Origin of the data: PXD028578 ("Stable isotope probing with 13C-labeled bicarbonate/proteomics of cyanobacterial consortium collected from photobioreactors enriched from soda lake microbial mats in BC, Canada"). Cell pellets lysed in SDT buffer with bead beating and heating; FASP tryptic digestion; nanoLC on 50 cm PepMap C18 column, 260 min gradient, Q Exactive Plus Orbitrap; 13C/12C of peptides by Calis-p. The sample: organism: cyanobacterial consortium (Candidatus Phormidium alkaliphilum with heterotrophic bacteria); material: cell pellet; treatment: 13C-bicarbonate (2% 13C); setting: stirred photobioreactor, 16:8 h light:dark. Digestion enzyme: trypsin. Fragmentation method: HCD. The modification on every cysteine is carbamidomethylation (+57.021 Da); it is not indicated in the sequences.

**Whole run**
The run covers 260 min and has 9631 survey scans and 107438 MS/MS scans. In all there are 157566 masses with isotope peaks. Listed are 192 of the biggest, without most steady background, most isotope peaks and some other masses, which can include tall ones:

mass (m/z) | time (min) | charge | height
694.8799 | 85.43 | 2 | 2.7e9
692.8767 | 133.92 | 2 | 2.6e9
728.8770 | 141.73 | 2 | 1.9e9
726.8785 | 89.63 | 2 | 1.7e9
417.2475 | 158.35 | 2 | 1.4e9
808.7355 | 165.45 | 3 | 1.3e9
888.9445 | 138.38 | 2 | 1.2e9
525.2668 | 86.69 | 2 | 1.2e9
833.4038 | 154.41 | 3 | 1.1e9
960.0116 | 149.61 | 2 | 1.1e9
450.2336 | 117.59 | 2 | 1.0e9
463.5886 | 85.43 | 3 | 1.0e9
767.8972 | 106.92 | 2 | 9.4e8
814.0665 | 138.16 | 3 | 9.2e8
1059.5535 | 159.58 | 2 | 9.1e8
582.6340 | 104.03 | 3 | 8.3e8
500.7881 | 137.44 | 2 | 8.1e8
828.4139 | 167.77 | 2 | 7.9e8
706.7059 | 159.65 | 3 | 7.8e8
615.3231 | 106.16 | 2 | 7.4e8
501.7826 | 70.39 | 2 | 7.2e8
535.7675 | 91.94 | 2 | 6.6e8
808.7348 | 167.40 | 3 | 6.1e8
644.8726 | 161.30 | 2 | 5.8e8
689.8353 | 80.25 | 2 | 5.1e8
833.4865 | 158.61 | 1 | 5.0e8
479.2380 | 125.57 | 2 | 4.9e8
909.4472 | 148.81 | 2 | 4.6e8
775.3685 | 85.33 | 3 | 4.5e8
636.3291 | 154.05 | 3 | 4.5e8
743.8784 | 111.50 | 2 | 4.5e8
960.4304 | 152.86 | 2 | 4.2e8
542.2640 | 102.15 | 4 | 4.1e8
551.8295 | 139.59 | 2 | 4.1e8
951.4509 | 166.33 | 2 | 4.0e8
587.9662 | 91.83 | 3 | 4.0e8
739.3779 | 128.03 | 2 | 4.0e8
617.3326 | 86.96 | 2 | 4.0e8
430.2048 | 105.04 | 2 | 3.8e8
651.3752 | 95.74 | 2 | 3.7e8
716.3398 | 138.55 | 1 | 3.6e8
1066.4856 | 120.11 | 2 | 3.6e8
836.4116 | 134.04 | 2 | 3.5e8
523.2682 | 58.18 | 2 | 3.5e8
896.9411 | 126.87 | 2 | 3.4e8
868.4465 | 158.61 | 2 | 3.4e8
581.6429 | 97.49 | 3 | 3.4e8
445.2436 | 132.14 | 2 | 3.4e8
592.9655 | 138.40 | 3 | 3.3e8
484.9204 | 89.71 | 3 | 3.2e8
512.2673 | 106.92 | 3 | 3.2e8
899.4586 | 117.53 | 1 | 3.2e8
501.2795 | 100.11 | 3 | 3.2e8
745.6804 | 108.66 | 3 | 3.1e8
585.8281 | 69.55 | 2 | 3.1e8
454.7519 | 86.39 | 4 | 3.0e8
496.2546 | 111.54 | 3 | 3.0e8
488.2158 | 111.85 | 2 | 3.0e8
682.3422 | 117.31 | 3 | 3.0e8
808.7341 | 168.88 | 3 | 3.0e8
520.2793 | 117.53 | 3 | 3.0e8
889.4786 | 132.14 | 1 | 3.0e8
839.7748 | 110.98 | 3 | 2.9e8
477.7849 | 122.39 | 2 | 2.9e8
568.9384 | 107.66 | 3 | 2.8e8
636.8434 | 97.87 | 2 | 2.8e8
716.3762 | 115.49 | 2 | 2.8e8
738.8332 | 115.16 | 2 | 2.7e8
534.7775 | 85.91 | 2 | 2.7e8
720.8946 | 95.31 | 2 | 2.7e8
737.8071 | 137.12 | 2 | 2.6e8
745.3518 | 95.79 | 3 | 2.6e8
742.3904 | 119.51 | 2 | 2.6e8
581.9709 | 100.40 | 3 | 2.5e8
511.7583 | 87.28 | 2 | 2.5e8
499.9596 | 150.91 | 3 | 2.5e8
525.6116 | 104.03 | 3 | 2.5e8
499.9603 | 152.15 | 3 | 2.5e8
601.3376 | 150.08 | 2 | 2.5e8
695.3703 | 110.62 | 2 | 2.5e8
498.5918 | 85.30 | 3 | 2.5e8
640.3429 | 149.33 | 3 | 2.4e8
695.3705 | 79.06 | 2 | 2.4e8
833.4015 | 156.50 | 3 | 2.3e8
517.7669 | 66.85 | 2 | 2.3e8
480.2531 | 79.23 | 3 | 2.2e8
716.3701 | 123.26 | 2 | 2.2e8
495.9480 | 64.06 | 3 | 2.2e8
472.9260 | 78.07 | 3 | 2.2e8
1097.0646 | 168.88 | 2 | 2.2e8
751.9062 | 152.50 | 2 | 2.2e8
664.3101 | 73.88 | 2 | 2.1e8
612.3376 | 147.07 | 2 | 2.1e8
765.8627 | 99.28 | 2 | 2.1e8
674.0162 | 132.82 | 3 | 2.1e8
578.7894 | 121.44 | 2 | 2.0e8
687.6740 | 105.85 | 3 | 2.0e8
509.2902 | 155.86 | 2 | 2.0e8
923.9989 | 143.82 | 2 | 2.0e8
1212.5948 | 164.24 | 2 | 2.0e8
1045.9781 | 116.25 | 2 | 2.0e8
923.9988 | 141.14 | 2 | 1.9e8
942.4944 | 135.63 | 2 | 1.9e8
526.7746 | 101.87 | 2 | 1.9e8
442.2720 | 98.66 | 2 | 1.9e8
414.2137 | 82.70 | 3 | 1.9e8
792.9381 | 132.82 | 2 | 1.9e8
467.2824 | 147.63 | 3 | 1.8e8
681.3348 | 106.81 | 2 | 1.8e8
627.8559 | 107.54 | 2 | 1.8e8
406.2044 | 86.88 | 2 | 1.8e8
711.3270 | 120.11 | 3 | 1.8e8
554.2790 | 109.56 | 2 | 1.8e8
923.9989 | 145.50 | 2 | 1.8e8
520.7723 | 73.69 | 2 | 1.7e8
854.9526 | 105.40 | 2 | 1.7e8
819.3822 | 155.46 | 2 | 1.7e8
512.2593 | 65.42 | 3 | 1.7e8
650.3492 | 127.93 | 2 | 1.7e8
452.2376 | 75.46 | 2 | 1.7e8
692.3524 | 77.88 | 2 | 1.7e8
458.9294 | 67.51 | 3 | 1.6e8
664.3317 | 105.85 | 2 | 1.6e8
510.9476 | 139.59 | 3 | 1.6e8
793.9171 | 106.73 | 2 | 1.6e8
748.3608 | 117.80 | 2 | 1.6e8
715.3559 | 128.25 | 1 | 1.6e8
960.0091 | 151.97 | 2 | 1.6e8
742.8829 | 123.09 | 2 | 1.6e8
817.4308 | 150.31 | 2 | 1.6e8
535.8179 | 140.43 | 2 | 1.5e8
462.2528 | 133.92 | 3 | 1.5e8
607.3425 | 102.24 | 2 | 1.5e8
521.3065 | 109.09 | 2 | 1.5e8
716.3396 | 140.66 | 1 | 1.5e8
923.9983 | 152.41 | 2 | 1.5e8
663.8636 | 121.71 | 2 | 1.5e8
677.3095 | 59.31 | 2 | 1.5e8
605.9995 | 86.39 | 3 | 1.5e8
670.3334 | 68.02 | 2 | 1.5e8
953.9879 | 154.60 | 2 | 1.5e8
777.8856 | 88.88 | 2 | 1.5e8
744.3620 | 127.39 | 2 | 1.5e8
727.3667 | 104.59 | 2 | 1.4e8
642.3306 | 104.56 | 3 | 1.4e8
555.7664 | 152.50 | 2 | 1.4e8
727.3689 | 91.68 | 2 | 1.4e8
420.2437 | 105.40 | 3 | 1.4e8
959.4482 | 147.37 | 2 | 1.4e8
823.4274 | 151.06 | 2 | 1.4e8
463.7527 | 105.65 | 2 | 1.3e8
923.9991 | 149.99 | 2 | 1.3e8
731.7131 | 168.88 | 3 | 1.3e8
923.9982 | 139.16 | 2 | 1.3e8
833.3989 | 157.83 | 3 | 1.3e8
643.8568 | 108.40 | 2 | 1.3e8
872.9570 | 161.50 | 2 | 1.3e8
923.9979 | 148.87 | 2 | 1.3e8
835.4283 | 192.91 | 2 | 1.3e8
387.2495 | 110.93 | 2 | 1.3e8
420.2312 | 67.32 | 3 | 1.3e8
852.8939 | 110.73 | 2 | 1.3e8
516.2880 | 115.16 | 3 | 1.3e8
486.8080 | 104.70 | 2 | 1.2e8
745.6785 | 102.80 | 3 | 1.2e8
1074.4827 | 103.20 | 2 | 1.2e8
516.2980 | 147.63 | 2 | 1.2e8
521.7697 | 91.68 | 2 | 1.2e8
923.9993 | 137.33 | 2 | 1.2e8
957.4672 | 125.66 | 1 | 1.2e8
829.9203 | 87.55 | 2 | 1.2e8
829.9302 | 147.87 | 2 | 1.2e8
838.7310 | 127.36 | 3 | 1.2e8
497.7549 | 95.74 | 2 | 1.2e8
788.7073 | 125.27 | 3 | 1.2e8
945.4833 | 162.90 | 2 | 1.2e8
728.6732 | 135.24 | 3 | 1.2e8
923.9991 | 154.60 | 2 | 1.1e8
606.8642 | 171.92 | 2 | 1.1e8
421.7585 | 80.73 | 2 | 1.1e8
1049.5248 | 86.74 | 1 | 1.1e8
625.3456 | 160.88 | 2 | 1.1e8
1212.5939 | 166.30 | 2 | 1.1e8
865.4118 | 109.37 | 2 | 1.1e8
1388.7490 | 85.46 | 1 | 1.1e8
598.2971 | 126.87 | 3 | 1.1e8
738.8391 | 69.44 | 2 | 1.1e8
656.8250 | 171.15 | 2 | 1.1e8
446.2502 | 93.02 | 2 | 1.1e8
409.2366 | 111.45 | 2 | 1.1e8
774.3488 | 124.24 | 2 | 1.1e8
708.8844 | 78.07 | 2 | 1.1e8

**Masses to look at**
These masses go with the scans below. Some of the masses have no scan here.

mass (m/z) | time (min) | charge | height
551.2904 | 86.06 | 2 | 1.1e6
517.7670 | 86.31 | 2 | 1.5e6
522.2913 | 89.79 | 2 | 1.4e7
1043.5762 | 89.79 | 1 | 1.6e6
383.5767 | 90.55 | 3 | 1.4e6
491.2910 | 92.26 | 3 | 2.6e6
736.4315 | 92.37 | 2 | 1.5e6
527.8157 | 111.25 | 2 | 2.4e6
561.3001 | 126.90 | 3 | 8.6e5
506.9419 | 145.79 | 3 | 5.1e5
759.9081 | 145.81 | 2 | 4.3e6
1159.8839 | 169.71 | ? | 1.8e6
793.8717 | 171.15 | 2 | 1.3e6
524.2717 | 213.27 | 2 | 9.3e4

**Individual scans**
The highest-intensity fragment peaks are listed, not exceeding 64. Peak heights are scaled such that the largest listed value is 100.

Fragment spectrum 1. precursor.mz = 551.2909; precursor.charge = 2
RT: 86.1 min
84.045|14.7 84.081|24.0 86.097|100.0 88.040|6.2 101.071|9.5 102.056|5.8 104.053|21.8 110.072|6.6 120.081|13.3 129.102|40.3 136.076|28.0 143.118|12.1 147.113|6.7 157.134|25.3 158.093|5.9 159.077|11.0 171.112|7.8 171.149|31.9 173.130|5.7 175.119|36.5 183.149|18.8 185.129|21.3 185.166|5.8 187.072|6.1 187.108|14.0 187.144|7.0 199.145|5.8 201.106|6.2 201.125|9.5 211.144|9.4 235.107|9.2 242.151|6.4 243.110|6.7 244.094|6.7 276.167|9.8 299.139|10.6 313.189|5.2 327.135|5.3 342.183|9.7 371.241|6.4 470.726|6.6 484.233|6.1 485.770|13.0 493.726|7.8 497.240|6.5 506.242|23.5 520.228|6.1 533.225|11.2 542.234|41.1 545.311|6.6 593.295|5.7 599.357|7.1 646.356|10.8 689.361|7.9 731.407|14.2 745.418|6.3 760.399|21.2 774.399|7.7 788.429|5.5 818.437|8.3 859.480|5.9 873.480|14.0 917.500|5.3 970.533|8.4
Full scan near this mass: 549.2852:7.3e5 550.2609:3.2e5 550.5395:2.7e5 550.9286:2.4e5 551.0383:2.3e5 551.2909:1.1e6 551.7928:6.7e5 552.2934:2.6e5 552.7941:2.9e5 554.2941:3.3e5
Best candidate: MPLNTLQER (0.99)
Annotated peaks: immonium E-H2O 84.045, immonium L/I 86.097, immonium Q 101.071, immonium E 102.056, immonium M 104.053, y1-NH3 158.093, y1 175.119, a2 201.106, b3 342.183, y8^2 485.770, y4 545.311, y5 646.356, y6 760.399, y7 873.480, y8 970.533

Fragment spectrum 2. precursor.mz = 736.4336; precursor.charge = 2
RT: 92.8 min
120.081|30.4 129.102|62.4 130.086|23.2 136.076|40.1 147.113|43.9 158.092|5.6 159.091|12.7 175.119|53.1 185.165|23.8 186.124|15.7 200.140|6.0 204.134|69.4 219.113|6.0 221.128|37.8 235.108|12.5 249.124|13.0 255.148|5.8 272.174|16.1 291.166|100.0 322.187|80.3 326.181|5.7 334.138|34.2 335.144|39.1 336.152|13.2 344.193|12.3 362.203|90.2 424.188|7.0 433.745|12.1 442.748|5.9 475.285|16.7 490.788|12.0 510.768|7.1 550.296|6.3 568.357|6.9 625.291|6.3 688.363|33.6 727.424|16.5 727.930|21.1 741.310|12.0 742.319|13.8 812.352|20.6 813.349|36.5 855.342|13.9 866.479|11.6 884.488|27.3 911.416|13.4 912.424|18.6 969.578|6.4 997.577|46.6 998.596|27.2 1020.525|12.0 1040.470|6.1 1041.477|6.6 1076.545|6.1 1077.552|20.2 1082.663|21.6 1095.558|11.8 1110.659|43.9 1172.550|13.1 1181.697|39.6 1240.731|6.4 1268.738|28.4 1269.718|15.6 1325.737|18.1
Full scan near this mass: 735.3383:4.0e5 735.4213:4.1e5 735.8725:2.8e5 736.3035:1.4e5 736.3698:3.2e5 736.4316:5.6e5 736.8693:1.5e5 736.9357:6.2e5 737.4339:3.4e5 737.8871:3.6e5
Best candidate: RLGLQTQSLIASGK (0.99)
Annotated peaks: y1-H2O 129.102, y1-NH3 130.086, y1 147.113, y2-H2O 186.124, y2 204.134, y3 291.166, y4-H2O 344.193, y4 362.203, b8-H2O^2 433.745, b8^2 442.748, y5 475.285, b5 568.357, parent-H2O^2 727.424, parent-H2O^2 13C 727.930, b8-H2O 866.479, b8 884.488, a9 969.578, b9 997.577, a10 1082.663, b10 1110.659, b11 1181.697, a12 1240.731, b12 1268.738, b13 1325.737

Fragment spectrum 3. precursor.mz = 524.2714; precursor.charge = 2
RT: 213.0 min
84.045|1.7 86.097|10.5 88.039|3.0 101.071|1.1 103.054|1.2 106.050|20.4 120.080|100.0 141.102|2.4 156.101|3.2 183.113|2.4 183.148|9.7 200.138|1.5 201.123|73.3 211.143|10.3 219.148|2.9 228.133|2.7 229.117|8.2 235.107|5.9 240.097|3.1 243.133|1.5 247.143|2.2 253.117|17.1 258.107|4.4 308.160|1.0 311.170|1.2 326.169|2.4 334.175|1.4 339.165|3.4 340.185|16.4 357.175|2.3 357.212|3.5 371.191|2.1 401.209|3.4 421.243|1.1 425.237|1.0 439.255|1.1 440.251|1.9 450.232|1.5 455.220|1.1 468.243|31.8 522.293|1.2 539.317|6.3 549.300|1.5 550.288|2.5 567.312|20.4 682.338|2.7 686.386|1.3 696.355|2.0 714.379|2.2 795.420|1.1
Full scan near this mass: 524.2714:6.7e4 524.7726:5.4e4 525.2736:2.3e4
Best candidate: DIPLEQVFS (0.98)
Annotated peaks: immonium E-H2O 84.045, immonium L/I 86.097, a1 88.039, immonium Q 101.071, y1 106.050, immonium F 120.080, internal IP-CO 183.148, internal QV-CO 200.138, a2 201.123, internal IP 211.143, internal VF-CO 219.148, internal QV 228.133, b2 229.117, y2-H2O 235.107, internal EQ-H2O 240.097, internal LE 243.133, internal VF 247.143, y2 253.117, internal EQ 258.107, b3-H2O 308.160, b3 326.169, y3-H2O 334.175, internal EQV-H2O 339.165, internal PLE 340.185, internal EQV 357.175, internal LEQ 371.191, b4-H2O 421.243, b4 439.255, internal PLEQ 468.243, b5-H2O 550.288, internal PLEQV 567.312, b6 696.355, internal PLEQVF 714.379, b7 795.420

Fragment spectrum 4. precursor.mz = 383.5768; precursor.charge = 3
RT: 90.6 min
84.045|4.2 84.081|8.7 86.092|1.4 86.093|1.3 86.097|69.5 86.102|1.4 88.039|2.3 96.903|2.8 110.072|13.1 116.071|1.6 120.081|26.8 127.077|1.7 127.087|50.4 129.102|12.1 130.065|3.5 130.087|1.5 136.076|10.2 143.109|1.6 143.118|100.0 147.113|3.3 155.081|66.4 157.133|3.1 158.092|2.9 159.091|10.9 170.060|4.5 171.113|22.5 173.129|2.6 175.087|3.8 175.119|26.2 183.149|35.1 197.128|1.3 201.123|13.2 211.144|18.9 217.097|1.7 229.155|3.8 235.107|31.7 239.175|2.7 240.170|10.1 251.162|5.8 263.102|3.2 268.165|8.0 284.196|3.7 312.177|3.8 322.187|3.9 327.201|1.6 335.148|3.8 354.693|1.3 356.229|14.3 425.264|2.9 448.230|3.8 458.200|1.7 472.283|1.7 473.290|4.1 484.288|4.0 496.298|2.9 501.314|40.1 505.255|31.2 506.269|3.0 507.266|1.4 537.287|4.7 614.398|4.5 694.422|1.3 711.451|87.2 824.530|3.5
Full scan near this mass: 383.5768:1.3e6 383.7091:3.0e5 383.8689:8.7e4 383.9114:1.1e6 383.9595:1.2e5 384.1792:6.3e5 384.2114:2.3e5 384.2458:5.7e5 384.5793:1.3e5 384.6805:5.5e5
Best candidate: AVGPIPLPTKR (0.99)
Annotated peaks: immonium K-NH3 84.081, immonium L/I 86.097, internal GP-CO 127.087, a2 143.118, internal GP 155.081, y1-NH3 158.092, b2 171.113, y1 175.119, internal PI-CO 183.149, internal PI 211.144, y4^2 251.162, internal GPI 268.165, internal PTK 327.201, y6^2 356.229, y4-NH3 484.288, y4 501.314, y5 614.398, y6-NH3 694.422, y6 711.451, y7 824.530

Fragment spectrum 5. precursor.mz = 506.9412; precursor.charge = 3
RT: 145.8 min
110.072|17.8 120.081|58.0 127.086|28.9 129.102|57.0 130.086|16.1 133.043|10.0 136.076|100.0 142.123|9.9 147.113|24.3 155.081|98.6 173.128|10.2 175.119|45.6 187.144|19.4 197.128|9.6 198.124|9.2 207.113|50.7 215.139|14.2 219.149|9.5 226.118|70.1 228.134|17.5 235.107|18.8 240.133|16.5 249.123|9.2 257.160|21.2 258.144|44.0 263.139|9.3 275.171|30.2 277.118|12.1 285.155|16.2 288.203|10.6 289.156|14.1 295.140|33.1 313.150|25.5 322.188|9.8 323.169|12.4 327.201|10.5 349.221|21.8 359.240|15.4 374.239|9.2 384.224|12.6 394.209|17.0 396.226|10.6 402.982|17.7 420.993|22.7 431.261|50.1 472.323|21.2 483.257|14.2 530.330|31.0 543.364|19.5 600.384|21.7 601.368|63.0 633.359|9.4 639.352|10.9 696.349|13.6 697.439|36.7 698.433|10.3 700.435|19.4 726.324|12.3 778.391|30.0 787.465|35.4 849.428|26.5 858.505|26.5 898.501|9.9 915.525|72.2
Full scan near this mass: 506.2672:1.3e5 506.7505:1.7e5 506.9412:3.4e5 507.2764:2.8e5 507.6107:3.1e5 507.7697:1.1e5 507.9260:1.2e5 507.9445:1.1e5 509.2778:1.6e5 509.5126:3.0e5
Best candidate: LTFVCSNPGAIALR (0.99)
Annotated peaks: immonium F 120.081, immonium C(cam) 133.043, y1 175.119, a2 187.144, b2-H2O 197.128, b2 215.139, y2 288.203, y7^2 349.221, y3 359.240, y4 472.323, y5 543.364, y6 600.384, y7 697.439, y9 898.501

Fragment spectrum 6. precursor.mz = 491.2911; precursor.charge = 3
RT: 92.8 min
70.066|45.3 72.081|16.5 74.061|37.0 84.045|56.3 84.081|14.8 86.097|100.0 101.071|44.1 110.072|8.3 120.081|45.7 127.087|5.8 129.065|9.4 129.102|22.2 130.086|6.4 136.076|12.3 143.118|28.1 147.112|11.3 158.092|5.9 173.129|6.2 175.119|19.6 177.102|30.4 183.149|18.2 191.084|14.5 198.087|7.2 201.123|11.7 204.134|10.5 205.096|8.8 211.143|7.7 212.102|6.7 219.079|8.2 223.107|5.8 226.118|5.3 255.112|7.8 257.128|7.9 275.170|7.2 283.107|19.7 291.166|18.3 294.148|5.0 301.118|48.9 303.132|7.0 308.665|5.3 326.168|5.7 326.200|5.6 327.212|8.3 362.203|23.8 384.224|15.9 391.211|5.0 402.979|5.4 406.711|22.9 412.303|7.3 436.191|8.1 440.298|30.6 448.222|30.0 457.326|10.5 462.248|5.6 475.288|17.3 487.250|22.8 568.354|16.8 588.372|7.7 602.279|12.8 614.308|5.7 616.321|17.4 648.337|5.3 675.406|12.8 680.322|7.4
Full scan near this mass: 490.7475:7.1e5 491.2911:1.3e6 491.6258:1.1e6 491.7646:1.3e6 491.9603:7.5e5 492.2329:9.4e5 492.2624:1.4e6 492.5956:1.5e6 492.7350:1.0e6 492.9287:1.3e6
Same neutral mass as scan 2, at another charge and at about the same time. Recurring here: scan 2's b5, y1, y2, y3, y4 and y5.
Best candidate: RLGLQTQSLIASGK (0.99)
Annotated peaks: y1^2 74.061, immonium Q-NH3 84.045, immonium K-NH3 84.081, immonium L/I 86.097, immonium Q 101.071, b2-NH3^2 127.087, y1-H2O 129.102, y1-NH3 130.086, y1 147.112, y2 204.134, y3 291.166, b6-H2O^2 326.200, b3 327.212, y4 362.203, a4 412.303, b4 440.298, y5 475.288, b5 568.354, y6 588.372, y7 675.406

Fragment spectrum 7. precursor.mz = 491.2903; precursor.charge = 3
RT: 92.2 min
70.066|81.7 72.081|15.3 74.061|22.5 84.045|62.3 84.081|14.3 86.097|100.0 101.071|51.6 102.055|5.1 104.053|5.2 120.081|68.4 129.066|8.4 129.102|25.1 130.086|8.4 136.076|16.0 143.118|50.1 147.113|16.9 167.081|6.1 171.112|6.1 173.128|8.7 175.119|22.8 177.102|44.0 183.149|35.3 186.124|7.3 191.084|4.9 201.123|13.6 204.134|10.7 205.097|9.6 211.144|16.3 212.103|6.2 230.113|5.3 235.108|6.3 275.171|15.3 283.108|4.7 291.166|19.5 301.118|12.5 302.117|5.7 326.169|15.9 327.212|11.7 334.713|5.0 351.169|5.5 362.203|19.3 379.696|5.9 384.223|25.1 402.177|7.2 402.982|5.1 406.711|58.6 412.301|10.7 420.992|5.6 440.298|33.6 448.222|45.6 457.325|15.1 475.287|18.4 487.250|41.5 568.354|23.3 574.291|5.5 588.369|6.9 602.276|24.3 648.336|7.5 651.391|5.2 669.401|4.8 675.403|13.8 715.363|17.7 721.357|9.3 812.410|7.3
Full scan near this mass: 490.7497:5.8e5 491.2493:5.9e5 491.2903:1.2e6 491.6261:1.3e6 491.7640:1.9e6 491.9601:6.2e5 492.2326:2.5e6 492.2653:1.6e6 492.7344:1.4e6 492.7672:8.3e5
Same precursor as scan 6. Shared peaks include scan 6's y1, y1^2, y2, y3, y4, y5, y6 and y7.
Best candidate: RLGLQTQSLIASGK (0.99)
Annotated peaks: y1^2 74.061, immonium Q-NH3 84.045, immonium K-NH3 84.081, immonium L/I 86.097, immonium Q 101.071, y1-H2O 129.102, y1-NH3 130.086, y1 147.113, y2-H2O 186.124, y2 204.134, y3 291.166, b3 327.212, y4 362.203, a4 412.301, b4 440.298, y5 475.287, b5 568.354, y6 588.369, b6-H2O 651.391, b6 669.401, y7 675.403
Apparently also in the isolation window: GIPLDPDGAK/2 at m/z 491.76, with b2 171.112, y3 275.171, y5 487.250, y6 602.276, y7 715.363, y8 812.410

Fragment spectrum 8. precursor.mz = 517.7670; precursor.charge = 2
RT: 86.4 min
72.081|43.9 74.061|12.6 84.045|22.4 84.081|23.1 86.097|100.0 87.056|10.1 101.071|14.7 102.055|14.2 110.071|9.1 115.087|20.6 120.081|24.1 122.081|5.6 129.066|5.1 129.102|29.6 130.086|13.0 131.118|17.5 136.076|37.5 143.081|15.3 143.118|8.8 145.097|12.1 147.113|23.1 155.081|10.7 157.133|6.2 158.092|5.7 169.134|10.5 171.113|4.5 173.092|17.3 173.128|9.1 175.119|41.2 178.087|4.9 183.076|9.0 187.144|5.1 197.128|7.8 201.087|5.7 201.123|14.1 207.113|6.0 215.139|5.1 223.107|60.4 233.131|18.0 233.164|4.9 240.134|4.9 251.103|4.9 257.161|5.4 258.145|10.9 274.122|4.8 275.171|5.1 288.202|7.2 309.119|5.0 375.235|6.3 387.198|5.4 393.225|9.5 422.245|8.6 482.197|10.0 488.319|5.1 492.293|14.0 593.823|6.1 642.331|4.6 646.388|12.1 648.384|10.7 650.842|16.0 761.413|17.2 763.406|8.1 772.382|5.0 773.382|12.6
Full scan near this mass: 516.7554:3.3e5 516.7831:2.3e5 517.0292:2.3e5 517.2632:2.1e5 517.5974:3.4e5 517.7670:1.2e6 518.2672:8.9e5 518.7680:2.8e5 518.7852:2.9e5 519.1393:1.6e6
Best candidate: LCDGSITLR (0.60); else EAGNQLFQK (0.10)
Annotated peaks, taking the likeliest candidate: immonium T 74.061, immonium L/I 86.097, y1-NH3 158.092, y1 175.119, internal GSI-H2O 240.134, internal GSI 258.145, b2 274.122, y2 288.202, y6 646.388, y7 761.413

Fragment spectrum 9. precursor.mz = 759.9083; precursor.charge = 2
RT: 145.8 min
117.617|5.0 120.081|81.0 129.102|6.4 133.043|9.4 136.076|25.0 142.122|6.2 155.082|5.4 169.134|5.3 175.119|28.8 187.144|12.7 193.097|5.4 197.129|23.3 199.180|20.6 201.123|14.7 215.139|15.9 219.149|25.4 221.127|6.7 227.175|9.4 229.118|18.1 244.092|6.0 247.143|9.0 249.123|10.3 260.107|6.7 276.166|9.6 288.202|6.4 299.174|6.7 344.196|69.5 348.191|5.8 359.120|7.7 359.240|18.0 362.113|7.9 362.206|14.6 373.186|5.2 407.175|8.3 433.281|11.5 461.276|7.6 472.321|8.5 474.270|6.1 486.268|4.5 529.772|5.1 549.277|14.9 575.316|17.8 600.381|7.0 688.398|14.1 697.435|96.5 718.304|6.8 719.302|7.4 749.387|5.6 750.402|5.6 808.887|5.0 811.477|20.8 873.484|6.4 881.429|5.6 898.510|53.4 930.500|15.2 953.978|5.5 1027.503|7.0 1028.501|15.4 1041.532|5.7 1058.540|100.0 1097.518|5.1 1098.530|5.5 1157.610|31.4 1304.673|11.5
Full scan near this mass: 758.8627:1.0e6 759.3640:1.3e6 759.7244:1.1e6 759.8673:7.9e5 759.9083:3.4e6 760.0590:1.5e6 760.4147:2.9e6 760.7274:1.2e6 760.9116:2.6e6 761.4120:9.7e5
The same neutral mass as scan 5, at another charge and at about the same time. The peaks in common include scan 5's b2, y1, y2, y3, y4, y6, y7 and y9.
Best candidate: LTFVCSNPGAIALR (0.99)
Annotated peaks: immonium F 120.081, immonium C(cam) 133.043, internal PG 155.082, y1 175.119, a2 187.144, b2-H2O 197.129, b2 215.139, internal FV-CO 219.149, internal TF-CO 221.127, internal FV 247.143, internal TF 249.123, internal VC 260.107, y2 288.202, b3-H2O 344.196, internal TFV 348.191, y3 359.240, internal CSN 362.113, b3 362.206, internal FVC 407.175, a4 433.281, b4 461.276, y4 472.321, y10^2 529.772, y6 600.381, y7 697.435, y8 811.477, y9 898.510, y10 1058.540, y11 1157.610, y12 1304.673

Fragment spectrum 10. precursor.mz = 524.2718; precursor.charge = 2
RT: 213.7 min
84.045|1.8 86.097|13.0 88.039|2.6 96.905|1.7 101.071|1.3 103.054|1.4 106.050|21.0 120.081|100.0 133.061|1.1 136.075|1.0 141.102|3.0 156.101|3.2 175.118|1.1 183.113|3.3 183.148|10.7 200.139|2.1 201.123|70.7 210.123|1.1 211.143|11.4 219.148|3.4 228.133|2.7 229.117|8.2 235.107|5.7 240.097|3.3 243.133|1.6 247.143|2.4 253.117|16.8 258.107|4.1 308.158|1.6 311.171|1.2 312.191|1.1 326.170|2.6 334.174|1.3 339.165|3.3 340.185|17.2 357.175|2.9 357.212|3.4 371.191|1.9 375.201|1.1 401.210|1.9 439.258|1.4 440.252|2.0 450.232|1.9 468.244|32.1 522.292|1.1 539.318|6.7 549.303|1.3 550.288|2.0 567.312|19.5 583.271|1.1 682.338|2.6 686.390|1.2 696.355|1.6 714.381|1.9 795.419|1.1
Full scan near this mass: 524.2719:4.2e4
Same precursor as scan 3. Shared peaks include scan 3's b2, b3, b4, b6, b7, y1 and y2.
Best candidate: DIPLEQVFS (0.98)
Annotated peaks: immonium E-H2O 84.045, immonium L/I 86.097, a1 88.039, immonium Q 101.071, y1 106.050, immonium F 120.081, internal IP-CO 183.148, internal QV-CO 200.139, a2 201.123, internal IP 211.143, internal VF-CO 219.148, internal QV 228.133, b2 229.117, y2-H2O 235.107, internal EQ-H2O 240.097, internal LE 243.133, internal VF 247.143, y2 253.117, internal EQ 258.107, b3-H2O 308.158, b3 326.170, y3-H2O 334.174, internal EQV-H2O 339.165, internal PLE 340.185, internal EQV 357.175, internal LEQ 371.191, internal QVF 375.201, b4 439.258, internal PLEQ 468.244, b5-H2O 550.288, internal PLEQV 567.312, b6 696.355, internal PLEQVF 714.381, b7 795.419

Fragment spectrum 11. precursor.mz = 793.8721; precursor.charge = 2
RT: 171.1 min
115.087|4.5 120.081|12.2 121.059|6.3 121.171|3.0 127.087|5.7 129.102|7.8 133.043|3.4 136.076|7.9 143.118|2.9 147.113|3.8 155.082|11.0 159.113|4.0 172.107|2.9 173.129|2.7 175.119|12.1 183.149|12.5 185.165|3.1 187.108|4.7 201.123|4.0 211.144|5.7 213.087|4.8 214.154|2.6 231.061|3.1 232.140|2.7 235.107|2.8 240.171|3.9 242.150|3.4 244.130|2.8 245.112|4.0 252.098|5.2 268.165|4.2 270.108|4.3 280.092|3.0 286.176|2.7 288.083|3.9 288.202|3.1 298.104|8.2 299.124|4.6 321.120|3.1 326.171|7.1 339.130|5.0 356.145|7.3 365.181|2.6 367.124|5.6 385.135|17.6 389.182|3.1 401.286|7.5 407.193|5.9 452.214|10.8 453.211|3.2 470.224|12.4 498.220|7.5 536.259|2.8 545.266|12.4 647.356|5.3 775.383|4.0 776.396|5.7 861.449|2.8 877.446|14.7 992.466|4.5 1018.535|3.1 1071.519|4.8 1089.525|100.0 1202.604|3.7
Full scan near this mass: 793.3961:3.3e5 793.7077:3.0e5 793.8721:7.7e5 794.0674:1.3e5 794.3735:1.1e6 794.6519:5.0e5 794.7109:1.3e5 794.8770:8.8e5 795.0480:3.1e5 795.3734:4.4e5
Best candidate: DDGPLPDTEMDLIR (0.99)
Annotated peaks: internal GP-CO 127.087, internal GP 155.082, y1 175.119, internal PL-CO 183.149, internal PL 211.144, internal PD 213.087, b2 231.061, internal GPL 268.165, internal DGP 270.108, b3 288.083, y2 288.202, internal LPD 326.171, b4-H2O 367.124, b4 385.135, y3 401.286, a5 470.224, b5 498.220, y9-H2O^2 536.259, y9^2 545.266, y5 647.356, y6 776.396, y7 877.446, y8 992.466, y9-H2O 1071.519, y9 1089.525, y10 1202.604

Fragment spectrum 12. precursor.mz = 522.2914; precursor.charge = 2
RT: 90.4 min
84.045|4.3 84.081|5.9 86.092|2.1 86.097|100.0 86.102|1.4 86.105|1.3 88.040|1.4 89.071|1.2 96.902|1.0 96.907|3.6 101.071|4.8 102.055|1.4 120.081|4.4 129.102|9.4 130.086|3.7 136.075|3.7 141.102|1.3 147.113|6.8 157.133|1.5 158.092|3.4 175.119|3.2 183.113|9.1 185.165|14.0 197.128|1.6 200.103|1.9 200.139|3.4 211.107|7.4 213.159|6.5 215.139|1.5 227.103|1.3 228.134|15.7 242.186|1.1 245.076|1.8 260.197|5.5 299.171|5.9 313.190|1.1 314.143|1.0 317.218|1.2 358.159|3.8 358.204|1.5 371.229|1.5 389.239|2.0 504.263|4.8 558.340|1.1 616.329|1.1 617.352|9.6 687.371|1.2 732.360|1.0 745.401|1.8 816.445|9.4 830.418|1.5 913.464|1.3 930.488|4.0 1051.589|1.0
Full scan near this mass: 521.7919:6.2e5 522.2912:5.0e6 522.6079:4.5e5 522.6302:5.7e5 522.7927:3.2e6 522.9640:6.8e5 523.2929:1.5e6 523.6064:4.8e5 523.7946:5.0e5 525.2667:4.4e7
Best candidate: INAQLDELK (0.99)
Annotated peaks: immonium E-H2O 84.045, immonium K-NH3 84.081, immonium L/I 86.097, immonium D 88.040, immonium Q 101.071, immonium E 102.055, y1-H2O 129.102, y1-NH3 130.086, y1 147.113, internal AQ 200.103, a2 200.139, b2-NH3 211.107, b2 228.134, y2-H2O 242.186, internal DE 245.076, y2 260.197, b3 299.171, internal NAQ 314.143, internal LDE 358.159, y3-H2O 371.229, y3 389.239, y4 504.263, y5 617.352, y6 745.401, y7 816.445, y8-NH3 913.464, y8 930.488

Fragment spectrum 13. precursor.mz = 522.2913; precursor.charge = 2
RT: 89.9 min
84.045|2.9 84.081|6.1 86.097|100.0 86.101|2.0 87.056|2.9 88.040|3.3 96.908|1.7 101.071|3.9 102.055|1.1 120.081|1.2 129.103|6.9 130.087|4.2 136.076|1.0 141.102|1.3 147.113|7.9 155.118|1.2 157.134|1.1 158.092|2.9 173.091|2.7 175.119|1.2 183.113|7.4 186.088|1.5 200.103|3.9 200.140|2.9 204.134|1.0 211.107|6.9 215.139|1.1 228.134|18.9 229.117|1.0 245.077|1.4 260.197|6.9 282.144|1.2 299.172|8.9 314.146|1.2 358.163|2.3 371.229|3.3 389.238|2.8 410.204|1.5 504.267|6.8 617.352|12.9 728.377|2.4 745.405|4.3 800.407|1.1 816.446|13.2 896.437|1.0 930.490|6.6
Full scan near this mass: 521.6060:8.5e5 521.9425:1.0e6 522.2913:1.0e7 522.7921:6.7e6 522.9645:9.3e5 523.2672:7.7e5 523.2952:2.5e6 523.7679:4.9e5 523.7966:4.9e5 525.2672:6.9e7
Same precursor as scan 12. Shared peaks include scan 12's y1, y2, y3, y4, y5, y6, y7 and y8.
Best candidate: INAQLDELK (0.99)
Annotated peaks: immonium E-H2O 84.045, immonium K-NH3 84.081, immonium L/I 86.097, immonium N 87.056, immonium D 88.040, immonium Q 101.071, immonium E 102.055, y1-H2O 129.103, y1-NH3 130.087, y1 147.113, internal NA-CO 158.092, internal NA 186.088, internal AQ 200.103, a2 200.140, b2-NH3 211.107, b2 228.134, internal LD 229.117, internal DE 245.077, y2 260.197, b3-NH3 282.144, b3 299.172, internal NAQ 314.146, internal LDE 358.163, y3-H2O 371.229, y3 389.238, b4-NH3 410.204, y4 504.267, y5 617.352, y6-NH3 728.377, y6 745.405, y7 816.446, y8 930.490

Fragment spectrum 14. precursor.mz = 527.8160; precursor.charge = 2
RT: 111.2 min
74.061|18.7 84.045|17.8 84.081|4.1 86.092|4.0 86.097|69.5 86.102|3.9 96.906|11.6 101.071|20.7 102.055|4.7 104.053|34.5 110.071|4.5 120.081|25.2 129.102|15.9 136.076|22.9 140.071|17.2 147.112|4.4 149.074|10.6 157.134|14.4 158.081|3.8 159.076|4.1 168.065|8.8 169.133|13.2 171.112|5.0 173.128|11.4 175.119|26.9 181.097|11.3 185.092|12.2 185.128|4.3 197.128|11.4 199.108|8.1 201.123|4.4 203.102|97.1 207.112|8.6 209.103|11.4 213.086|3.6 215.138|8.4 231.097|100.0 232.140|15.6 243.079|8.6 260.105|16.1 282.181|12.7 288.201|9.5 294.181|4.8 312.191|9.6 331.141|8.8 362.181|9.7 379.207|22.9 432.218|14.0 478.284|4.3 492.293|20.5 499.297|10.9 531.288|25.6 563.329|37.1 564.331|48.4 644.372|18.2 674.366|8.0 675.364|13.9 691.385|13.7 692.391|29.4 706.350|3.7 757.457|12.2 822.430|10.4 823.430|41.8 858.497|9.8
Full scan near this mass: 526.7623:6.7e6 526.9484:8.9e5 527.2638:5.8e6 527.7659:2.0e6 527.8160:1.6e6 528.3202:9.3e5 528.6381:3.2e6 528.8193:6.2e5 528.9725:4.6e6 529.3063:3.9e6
Best candidate: VPTLLVAGER (0.99)
Annotated peaks: immonium T 74.061, immonium E-H2O 84.045, immonium L/I 86.097, immonium E 102.055, a2 169.133, y1 175.119, b2 197.128, y4 432.218, y9^2 478.284, y5 531.288, y6 644.372, y7 757.457, y8 858.497

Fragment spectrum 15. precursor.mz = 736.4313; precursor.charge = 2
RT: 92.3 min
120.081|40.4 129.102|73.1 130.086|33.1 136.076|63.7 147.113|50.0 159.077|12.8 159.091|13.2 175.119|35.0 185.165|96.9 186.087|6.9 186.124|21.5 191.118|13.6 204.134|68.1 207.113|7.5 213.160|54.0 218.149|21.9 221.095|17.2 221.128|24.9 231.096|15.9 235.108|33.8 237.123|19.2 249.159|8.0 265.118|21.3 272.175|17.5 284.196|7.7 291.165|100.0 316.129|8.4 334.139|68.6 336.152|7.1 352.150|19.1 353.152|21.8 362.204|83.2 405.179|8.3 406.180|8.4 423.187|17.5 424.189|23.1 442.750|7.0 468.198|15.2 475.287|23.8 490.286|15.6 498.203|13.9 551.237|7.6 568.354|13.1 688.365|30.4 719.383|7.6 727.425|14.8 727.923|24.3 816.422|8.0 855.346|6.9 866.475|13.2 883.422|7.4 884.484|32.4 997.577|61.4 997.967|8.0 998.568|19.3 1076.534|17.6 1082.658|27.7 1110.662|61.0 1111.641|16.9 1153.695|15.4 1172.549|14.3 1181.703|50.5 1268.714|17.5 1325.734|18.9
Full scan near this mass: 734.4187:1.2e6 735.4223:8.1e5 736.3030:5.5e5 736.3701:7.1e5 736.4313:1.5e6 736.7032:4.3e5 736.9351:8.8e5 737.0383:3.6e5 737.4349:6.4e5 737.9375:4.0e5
The same neutral mass as scan 7, in a different charge state and at about the same time. Shared peaks include that scan's b5, y1, y2, y3, y4 and y5.
Best candidate: RLGLQTQSLIASGK (0.99)
Annotated peaks: y1-H2O 129.102, y1-NH3 130.086, y1 147.113, internal AS 159.077, y2-H2O 186.124, y2 204.134, internal LGL 284.196, y3 291.165, y4 362.204, b8^2 442.750, y5 475.287, b9-H2O^2 490.286, b5 568.354, parent-H2O^2 727.425, parent-NH3^2 727.923, b8-H2O 866.475, b8 884.484, b9 997.577, b10 1110.662, b11 1181.703, b12 1268.714, b13 1325.734

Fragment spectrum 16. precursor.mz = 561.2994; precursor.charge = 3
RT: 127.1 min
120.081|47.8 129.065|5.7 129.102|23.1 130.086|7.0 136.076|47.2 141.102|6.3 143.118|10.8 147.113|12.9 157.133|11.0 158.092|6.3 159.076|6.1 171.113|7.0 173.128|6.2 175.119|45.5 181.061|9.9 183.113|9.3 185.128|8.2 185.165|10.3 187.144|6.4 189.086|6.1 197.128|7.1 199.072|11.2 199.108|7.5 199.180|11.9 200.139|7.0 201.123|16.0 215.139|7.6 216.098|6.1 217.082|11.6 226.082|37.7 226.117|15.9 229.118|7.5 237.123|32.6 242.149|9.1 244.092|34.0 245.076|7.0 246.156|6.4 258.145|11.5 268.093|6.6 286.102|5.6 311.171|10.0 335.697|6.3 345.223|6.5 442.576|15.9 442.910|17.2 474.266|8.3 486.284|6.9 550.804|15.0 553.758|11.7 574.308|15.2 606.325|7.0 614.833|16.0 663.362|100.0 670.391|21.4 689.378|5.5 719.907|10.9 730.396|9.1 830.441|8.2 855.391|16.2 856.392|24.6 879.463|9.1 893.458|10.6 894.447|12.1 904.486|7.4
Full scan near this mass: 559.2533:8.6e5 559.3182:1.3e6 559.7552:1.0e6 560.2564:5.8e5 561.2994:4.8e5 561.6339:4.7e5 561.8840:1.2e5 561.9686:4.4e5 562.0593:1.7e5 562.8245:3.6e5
Best candidate: ENLPQELVRD[Methyl]EVAR (0.55); else ENLPQELVR[Methyl]DEVAR (0.30)
Annotated peaks, taking the likeliest candidate: y1-NH3 158.092, y1 175.119, a2 216.098, b2-H2O 226.082, b2 244.092, y2 246.156, y3 345.223, y11^3 442.576, y11^3 13C 442.910, y4 474.266, y8^2 486.284, y9^2 550.804, y10-NH3^2 606.325, y10^2 614.833, y11^2 663.362, y12^2 719.907

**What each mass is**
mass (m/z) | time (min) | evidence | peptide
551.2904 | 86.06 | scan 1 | MPLNTLQER
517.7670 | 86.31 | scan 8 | LCDGSITLR (uncertain)
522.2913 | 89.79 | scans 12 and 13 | INAQLDELK
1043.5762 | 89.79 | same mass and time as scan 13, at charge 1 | INAQLDELK
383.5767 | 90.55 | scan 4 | AVGPIPLPTKR
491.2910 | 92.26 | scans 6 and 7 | RLGLQTQSLIASGK
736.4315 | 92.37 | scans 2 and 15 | RLGLQTQSLIASGK
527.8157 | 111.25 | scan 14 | VPTLLVAGER
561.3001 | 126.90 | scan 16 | ENLPQELVRD[Methyl]EVAR (site uncertain)
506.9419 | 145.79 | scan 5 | LTFVCSNPGAIALR
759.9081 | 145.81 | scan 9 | LTFVCSNPGAIALR
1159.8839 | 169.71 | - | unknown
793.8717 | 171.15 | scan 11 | DDGPLPDTEMDLIR
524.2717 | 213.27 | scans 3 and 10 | DIPLEQVFS